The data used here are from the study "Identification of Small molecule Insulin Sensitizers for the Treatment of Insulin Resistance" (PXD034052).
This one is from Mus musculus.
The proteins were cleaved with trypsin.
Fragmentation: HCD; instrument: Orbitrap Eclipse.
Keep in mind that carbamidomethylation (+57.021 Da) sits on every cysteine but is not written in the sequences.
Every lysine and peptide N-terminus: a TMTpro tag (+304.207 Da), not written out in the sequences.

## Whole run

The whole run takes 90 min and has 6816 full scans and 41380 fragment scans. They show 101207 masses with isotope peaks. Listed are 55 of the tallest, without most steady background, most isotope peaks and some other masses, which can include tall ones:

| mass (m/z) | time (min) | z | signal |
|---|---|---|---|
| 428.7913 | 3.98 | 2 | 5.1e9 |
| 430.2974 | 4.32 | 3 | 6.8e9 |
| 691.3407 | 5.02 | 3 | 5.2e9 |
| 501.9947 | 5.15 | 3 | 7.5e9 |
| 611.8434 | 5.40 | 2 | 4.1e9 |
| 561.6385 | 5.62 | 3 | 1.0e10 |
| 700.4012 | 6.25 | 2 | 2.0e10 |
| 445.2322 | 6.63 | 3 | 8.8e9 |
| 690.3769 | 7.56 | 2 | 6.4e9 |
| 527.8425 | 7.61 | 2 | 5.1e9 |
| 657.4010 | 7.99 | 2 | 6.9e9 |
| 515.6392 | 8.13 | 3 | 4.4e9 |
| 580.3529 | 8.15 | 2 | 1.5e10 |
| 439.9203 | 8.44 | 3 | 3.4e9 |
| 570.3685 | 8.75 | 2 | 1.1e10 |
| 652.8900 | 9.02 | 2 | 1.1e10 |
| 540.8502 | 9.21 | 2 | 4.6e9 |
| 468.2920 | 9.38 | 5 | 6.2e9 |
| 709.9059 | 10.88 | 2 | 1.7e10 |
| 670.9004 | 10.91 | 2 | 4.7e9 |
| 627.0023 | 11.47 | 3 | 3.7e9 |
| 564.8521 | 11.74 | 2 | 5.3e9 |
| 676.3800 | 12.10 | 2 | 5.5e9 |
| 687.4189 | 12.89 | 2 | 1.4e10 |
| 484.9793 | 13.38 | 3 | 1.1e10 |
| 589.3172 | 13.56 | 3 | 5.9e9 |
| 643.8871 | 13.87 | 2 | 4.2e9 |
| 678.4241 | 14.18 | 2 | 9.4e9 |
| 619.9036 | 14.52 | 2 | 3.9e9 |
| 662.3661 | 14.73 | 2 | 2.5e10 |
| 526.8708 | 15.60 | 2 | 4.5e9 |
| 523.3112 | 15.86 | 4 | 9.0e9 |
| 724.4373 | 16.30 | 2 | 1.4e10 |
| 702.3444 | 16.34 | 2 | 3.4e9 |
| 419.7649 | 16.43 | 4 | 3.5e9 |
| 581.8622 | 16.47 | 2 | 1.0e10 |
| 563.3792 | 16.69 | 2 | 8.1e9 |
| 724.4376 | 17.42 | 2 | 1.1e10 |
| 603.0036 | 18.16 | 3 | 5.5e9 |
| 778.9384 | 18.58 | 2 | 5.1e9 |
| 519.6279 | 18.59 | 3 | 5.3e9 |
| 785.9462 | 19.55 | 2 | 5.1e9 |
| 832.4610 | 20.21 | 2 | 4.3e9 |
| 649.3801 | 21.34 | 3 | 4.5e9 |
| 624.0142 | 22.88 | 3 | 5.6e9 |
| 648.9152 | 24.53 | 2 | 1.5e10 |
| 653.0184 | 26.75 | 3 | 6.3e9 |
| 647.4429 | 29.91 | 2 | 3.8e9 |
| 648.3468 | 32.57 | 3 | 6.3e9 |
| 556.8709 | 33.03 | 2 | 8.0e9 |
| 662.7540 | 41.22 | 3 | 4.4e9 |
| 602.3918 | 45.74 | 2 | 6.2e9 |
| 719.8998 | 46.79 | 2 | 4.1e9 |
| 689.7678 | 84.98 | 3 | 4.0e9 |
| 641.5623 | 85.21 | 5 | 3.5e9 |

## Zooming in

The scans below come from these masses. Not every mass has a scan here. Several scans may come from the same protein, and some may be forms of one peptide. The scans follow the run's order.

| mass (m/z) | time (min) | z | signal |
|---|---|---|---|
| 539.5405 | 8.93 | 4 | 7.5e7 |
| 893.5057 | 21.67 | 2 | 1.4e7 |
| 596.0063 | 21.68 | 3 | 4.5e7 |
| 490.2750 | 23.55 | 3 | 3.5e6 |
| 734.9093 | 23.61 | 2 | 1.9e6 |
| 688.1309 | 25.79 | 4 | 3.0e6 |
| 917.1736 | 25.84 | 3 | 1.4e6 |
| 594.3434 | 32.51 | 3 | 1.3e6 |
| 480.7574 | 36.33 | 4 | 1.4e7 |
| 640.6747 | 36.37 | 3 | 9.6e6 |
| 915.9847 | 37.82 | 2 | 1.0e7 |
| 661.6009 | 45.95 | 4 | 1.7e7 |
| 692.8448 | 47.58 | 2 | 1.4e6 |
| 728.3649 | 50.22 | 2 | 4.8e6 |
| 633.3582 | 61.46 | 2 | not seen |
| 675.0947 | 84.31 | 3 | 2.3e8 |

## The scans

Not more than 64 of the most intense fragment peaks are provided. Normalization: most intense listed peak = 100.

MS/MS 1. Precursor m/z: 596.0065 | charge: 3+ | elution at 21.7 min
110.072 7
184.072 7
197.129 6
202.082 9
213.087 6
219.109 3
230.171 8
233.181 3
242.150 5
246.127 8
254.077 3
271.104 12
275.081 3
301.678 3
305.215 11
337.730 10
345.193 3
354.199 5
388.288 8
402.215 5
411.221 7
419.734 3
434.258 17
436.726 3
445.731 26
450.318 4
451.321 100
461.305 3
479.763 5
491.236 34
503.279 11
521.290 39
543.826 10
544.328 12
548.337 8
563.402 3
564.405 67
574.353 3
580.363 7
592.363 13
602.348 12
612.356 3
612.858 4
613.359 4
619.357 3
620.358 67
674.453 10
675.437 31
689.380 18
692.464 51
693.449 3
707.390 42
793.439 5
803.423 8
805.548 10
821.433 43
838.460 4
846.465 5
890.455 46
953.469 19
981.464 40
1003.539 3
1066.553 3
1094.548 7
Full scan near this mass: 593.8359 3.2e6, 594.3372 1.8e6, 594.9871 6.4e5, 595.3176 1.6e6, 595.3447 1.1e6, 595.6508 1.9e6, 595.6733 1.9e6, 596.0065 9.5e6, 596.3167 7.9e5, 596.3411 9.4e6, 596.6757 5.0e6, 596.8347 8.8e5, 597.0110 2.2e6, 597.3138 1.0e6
Marked peaks:
y1	451.32
y2	564.41
b3	620.36
y3	692.46
b5	821.43
b4	707.39
b6	981.46
b2	521.29
y3-NH3	675.44
a6	953.47
b4-H2O	689.38
b1	434.26
a3	592.36
b3-H2O	602.35
cleaved tag	305.22
b2-H2O	503.28
y4	805.55
y3-H2O	674.45
int. SN	202.08
b5-H2O	803.42
b7	1094.55
int. SN-H2O	184.07
a5	793.44
int. IQ	242.15
a7	1066.55
int. NC	275.08
Possible identities:
* ESVSNCIQLK	99%

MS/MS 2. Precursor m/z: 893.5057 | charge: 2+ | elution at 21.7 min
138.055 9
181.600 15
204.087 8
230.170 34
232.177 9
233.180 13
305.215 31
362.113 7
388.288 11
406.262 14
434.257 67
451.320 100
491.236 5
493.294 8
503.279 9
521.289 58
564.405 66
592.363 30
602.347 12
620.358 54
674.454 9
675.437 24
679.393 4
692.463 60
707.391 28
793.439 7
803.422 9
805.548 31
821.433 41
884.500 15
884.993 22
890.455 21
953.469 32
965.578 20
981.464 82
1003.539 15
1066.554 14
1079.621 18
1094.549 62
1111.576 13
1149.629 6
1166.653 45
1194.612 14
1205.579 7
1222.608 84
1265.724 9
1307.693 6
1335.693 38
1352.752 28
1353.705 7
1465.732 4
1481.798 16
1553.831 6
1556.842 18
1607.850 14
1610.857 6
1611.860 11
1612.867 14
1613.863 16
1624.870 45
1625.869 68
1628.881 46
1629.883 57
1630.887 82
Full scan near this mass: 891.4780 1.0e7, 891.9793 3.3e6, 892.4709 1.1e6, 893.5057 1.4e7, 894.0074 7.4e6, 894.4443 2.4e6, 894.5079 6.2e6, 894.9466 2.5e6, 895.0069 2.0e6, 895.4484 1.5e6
The same neutral mass as scan 1, in a different charge state and at about the same time. Recurring here: scan 1's b4, b5, b6, b7, y1, y2, y3 and y4.
Marked peaks:
y1	451.32
b8	1222.61
b6	981.46
b1	434.26
y2	564.41
b7	1094.55
y3	692.46
b2	521.29
b3	620.36
y7	1166.65
b5	821.43
b9	1335.69
a6	953.47
y4	805.55
cleaved tag	305.22
a3	592.36
b4	707.39
y9	1352.75
y3-NH3	675.44
p-NH3(2+)	884.99
y5	965.58
y6	1079.62
p-H2O(2+)	884.50
a7	1066.55
a1	406.26
a8	1194.61
b3-H2O	602.35
y8	1265.72
y3-H2O	674.45
b2-H2O	503.28
b5-H2O	803.42
a2	493.29
a5	793.44
b8-NH3	1205.58
int. SNC	362.11
y7-NH3	1149.63
a9	1307.69
a4	679.39
Possible identities:
* ESVSNCIQLK	99%

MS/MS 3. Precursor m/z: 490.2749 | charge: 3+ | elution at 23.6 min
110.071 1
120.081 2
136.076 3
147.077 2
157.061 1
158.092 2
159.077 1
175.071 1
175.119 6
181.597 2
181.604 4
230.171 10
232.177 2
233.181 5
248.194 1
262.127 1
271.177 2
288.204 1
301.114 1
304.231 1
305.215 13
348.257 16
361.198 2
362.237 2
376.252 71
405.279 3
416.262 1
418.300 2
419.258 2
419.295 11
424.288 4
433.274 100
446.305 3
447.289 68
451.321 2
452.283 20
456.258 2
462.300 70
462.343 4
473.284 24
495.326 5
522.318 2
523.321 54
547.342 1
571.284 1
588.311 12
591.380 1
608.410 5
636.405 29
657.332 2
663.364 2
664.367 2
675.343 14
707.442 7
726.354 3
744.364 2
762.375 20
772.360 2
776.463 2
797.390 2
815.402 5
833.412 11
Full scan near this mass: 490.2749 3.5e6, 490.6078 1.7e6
Marked peaks:
b2	523.32
b3	636.41
y4	473.28
y7	762.38
b1	452.28
y6	675.34
cleaved tag	305.22
y5	588.31
y8	833.41
b4	707.44
y1	175.12
a2	495.33
a3	608.41
y8-H2O	815.40
a1	424.29
y7-H2O	744.36
y2-NH3	271.18
y4-NH3	456.26
imm(F)	120.08
y6-H2O	657.33
b5-H2O	776.46
y1-NH3	158.09
y2	288.20
y3	416.26
int. DGQ	301.11
y5-NH3	571.28
Possible identities:
* FALASSDGQLR	99%

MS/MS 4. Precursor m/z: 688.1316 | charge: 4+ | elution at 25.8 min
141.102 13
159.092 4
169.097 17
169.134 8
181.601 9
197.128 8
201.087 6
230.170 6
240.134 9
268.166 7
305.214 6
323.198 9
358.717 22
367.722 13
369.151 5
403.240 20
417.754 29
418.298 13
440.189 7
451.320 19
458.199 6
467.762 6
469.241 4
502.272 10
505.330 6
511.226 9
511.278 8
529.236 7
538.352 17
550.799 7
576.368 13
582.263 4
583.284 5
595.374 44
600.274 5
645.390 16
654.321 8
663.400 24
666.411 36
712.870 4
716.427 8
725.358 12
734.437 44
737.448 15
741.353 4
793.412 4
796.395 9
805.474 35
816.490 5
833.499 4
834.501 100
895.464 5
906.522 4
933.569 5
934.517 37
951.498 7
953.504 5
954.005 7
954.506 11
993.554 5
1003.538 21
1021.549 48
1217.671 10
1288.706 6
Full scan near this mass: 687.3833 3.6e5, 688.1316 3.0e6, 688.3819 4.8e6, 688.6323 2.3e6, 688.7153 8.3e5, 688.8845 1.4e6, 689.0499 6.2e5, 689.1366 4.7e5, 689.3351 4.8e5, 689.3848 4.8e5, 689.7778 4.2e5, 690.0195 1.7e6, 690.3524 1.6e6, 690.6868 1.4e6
Marked peaks:
y6	834.50
b8	1021.55
y3	595.37
b5	734.44
b7	934.52
y4	666.41
b6	805.47
y6(2+)	417.75
b4	663.40
b8-H2O	1003.54
y1	451.32
int. PA	169.10
y2	538.35
b4-H2O	645.39
y5	737.45
b1	418.30
int. PA-CO	141.10
b3	576.37
b10	1217.67
int. PAA	240.13
int. PV-CO	169.13
int. PV	197.13
b5-H2O	716.43
int. PVA	268.17
int. AE	201.09
b2	505.33
cleaved tag	305.21
b11	1288.71
y7	933.57
y6-H2O	816.49
a8	993.55
int. PVAGGS	469.24
a7	906.52
Possible identities:
* LSASAAESPVAGGSGGAAAVPAAGSK	99%

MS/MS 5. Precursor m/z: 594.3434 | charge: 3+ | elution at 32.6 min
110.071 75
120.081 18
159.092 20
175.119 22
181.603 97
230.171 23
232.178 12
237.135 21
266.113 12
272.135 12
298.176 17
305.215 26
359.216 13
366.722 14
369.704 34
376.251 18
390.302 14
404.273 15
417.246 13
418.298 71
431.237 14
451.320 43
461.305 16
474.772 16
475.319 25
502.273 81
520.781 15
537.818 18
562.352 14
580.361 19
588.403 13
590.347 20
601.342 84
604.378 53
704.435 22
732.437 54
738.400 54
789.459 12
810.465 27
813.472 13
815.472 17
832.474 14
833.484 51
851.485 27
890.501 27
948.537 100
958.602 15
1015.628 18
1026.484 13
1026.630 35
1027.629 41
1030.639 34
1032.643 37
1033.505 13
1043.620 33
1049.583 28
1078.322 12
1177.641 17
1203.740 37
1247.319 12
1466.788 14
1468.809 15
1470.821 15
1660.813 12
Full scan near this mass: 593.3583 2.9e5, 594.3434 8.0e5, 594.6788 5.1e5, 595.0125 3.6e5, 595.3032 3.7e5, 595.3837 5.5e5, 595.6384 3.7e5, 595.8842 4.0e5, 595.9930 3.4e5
Marked peaks:
y9	948.54
y6	601.34
y5	502.27
imm(H)	110.07
b1	418.30
b3	732.44
y7	738.40
b2	604.38
b4	833.48
y7(2+)	369.70
b6	1043.62
y10	1049.58
y8	851.49
cleaved tag	305.22
a3	704.44
y1	175.12
int. HV	237.14
imm(W)	159.09
a6	1015.63
b4-H2O	815.47
y11	1177.64
y9(2+)	474.77
a1	390.30
y4	431.24
y2-NH3	272.14
Possible identities:
* LWQTPLHVAAANR	99%

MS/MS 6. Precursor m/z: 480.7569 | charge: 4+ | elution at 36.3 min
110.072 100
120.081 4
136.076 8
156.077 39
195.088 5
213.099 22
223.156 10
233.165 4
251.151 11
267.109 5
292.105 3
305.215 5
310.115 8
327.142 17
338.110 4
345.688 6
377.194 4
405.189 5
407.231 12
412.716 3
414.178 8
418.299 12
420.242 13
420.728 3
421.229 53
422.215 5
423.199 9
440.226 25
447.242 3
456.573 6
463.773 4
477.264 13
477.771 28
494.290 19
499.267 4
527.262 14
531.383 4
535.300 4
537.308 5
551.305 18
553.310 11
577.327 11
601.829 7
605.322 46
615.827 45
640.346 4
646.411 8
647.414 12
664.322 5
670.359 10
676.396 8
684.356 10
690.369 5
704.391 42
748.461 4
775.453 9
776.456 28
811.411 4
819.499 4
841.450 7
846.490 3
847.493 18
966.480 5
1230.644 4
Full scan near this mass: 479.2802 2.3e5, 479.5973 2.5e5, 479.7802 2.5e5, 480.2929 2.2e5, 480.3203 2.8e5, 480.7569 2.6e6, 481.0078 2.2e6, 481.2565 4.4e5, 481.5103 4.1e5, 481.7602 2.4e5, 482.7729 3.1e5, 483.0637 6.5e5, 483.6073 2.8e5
Marked peaks:
imm(H)	110.07
b5(2+)	421.23
b3	605.32
b8(2+)	615.83
b4	704.39
y1	156.08
b6(2+)	477.77
y4	440.23
y2	213.10
b7(2+)	551.31
y3	327.14
int. HLFE	527.26
b1	420.24
b2	477.26
y5	553.31
a3	577.33
int. HL	251.15
b9(2+)	684.36
int. HL-CO	223.16
y4-NH3	423.20
int. FEH	414.18
y3-NH3	310.12
a4	676.40
b5	841.45
b9(3+)	456.57
y6(2+)	345.69
y2-H2O	195.09
y8	966.48
y6	690.37
cleaved tag	305.22
y4-H2O	422.22
int. EH	267.11
imm(F)	120.08
b8	1230.64
b5-NH3(2+)	412.72
Possible identities:
* DGQVHLFEHILNGH	99%

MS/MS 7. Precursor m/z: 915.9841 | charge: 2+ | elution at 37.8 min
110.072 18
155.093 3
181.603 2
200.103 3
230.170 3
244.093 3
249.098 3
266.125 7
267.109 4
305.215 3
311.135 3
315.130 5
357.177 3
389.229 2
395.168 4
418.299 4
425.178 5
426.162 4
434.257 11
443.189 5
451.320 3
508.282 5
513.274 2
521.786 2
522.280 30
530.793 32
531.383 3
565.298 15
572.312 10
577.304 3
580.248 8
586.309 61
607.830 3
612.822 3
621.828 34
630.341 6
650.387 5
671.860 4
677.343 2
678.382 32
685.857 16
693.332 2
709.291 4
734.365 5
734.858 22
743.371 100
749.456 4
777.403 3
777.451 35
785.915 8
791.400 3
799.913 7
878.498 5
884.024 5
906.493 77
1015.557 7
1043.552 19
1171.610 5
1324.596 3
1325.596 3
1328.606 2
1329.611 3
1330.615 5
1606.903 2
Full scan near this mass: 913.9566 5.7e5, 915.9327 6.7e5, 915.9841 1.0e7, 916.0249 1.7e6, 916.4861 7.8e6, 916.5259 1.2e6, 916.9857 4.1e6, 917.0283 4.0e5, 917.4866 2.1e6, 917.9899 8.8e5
Marked peaks:
b10(2+)	743.37
b5	906.49
b7(2+)	586.31
b4	777.45
b8(2+)	621.83
b3	678.38
b6(2+)	522.28
b10-NH3(2+)	734.86
b6	1043.55
imm(H)	110.07
b9(2+)	685.86
b2	565.30
b1	434.26
int. HQ	266.13
b11(2+)	799.91
a6	1015.56
a5	878.50
b10-H2O(2+)	734.37
int. QAQD	443.19
a3	650.39
int. AQD	315.13
b7	1171.61
int. EH	267.11
int. EHQ	395.17
a4	749.46
int. QD	244.09
cleaved tag	305.22
int. EH-H2O	249.10
int. QA	200.10
b8-H2O(2+)	612.82
int. QDI	357.18
b11-NH3(2+)	791.40
b9-NH3(2+)	677.34
b6-H2O(2+)	513.27
Possible identities:
* EMLVEHQAQDILT	99%

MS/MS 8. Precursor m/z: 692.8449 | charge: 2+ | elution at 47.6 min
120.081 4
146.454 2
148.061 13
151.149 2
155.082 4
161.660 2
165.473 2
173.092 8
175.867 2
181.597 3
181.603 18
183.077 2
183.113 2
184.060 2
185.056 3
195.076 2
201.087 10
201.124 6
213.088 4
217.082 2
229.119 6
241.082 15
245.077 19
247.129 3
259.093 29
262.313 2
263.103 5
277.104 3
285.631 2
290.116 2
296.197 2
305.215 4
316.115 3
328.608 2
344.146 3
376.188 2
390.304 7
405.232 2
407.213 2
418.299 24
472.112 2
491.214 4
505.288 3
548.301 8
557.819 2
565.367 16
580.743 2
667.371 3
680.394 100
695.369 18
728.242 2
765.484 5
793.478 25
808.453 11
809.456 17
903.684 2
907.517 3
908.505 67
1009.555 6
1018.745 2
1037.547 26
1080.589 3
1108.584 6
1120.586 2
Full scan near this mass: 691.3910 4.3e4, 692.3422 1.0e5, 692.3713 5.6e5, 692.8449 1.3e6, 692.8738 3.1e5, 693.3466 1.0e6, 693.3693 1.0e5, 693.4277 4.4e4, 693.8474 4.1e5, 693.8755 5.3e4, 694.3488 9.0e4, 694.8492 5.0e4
Marked peaks:
b3	680.39
b5	908.51
y2-H2O	259.09
b6	1037.55
b4	793.48
b1	418.30
int. DE	245.08
b2	565.37
y1	148.06
int. EA	201.09
int. EA-CO	173.09
a1	390.30
b7	1108.58
a6	1009.56
int. DI-CO	201.12
int. DI	229.12
a4	765.48
int. FD	263.10
int. FDID	491.21
imm(F)	120.08
cleaved tag	305.22
int. DID	344.15
y2	277.10
int. DEA	316.12
a7	1080.59
int. EA-H2O	183.08
int. DE-CO	217.08
int. FDI	376.19
Possible identities:
* IFDIDEAEE	99%

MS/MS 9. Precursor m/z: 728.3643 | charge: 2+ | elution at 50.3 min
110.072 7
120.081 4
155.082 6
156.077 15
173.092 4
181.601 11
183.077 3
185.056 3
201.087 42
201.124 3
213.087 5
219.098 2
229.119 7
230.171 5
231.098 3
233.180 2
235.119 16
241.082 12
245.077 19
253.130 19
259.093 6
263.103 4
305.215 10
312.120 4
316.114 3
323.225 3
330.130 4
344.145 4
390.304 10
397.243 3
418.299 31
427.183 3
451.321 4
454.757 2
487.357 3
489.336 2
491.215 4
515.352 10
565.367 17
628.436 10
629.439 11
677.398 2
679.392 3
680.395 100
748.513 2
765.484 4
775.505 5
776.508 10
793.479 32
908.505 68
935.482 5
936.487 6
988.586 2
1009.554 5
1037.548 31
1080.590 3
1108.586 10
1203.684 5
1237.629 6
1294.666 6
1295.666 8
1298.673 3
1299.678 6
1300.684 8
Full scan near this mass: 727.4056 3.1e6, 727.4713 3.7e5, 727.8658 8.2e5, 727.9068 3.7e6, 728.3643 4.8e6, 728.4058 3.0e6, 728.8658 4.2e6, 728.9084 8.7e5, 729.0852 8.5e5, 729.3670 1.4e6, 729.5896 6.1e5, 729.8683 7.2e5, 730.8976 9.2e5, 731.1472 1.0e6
Relative to scan 8, this peptide measures about 71.04 Da heavier. The peaks in common include scan 8's b1, b2, b3, b4, b5, b6 and b7. Shifted by that mass: that scan's y1 to 219.10 (y2 here).
Marked peaks:
b3	680.40
b5	908.51
y2-H2O	201.09
b4	793.48
b1	418.30
b6	1037.55
int. DE	245.08
b2	565.37
int. EE-H2O	241.08
cleaved tag	305.22
b7	1108.59
a1	390.30
int. DI	229.12
b8	1237.63
int. EE	259.09
a6	1009.55
y3-H2O	330.13
int. FD	263.10
imm(F)	120.08
int. DID	344.15
a4	765.48
int. FDID	491.22
int. DI-CO	201.12
int. EE-CO	231.10
a7	1080.59
int. DEA	316.11
y2	219.10
Possible identities:
* IFDIDEAEEA	99%

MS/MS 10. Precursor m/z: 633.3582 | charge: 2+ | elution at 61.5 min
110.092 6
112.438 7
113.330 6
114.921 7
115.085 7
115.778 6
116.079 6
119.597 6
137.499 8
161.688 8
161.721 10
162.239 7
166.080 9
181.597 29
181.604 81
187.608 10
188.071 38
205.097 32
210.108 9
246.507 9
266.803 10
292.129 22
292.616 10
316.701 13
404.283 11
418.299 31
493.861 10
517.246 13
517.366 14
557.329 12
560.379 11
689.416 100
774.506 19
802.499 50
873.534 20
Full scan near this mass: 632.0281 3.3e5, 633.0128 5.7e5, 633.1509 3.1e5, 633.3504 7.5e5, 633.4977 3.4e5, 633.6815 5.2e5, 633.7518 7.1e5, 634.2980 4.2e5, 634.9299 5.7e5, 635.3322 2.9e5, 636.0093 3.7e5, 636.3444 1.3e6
Marked peaks:
b4	689.42
b5	802.50
y1	205.10
b1	418.30
y2	292.13
b6	873.53
a5	774.51
b2	517.37
Possible identities:
* LVDGLATSW	99%

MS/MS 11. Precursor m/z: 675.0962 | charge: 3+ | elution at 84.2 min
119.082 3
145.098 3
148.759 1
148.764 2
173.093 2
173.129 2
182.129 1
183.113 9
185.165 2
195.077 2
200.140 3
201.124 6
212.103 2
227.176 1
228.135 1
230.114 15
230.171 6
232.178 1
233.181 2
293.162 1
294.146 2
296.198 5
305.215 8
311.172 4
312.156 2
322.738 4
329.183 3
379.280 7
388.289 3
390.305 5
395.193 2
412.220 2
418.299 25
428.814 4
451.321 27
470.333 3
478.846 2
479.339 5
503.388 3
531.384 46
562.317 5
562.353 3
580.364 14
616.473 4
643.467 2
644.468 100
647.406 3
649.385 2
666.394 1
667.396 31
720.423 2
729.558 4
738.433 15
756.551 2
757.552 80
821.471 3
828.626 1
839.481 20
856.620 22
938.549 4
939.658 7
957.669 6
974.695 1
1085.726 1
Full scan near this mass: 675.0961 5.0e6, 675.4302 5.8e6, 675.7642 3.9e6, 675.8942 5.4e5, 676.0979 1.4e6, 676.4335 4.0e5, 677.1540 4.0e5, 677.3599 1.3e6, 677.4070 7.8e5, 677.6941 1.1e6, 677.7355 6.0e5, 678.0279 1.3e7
Marked peaks:
b3	644.47
b4	757.55
b2	531.38
y3	667.40
y1	451.32
b1	418.30
b5	856.62
y5	839.48
int. TQ	230.11
y4	738.43
y2	580.36
int. VT-H2O	183.11
cleaved tag	305.22
b6-H2O	939.66
int. VT	201.12
b6	957.67
a1	390.31
y6	938.55
a4	729.56
int. VTQ-H2O	311.17
a3	616.47
int. VTQ	329.18
int. QV-CO	200.14
int. TA-CO	145.10
a2	503.39
y2-H2O	562.35
y5-H2O	821.47
y3-H2O	649.39
int. TQ-H2O	212.10
int. VT-CO	173.13
y4-H2O	720.42
int. TA	173.09
b7	1085.73
a5	828.63
int. QV	228.14
int. IL	227.18
Possible identities:
* LILLVTQVTASEK	99%

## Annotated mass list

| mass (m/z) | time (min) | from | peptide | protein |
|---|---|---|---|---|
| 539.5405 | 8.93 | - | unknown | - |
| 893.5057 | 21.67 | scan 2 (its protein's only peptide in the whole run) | ESVSNCIQLK | Mcts2 (rests on one peptide) |
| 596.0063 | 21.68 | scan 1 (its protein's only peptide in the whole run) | ESVSNCIQLK | Mcts2 (rests on one peptide) |
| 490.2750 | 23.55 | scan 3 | FALASSDGQLR | Wdr43 |
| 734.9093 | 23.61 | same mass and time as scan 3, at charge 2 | FALASSDGQLR | Wdr43 |
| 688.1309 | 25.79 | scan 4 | LSASAAESPVAGGSGGAAAVPAAGSK | Lemd3 |
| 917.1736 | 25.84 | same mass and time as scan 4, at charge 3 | LSASAAESPVAGGSGGAAAVPAAGSK | Lemd3 |
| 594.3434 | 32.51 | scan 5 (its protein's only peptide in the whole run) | LWQTPLHVAAANR | Ankrd52 (rests on one peptide) |
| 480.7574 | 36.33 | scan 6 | DGQVHLFEHILNGH | Wdr43 |
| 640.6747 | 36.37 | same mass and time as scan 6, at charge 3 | DGQVHLFEHILNGH | Wdr43 |
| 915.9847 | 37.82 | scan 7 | EMLVEHQAQDILT | Psmd13 |
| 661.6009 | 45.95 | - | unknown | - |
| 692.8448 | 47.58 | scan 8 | IFDIDEAEE | Eif2s2 |
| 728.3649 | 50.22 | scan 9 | IFDIDEAEEA | Eif2s2 |
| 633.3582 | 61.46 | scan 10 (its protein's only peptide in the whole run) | LVDGLATSW | Clasp1 (rests on one peptide) |
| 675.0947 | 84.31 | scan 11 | LILLVTQVTASEK | Wdr43 |

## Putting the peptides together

- Scans 3, 6 and 11: 3 peptides of WD repeat-containing protein 43 (Wdr43, Q6ZQL4). These scans cover residues 29-39, 292-305 and 570-582 of its 677 residues.
- Scans 8 and 9: 2 peptides of Eukaryotic translation initiation factor 2 subunit 2 (Eif2s2, Q99L45). These scans cover residues 88-97 of its 331 residues.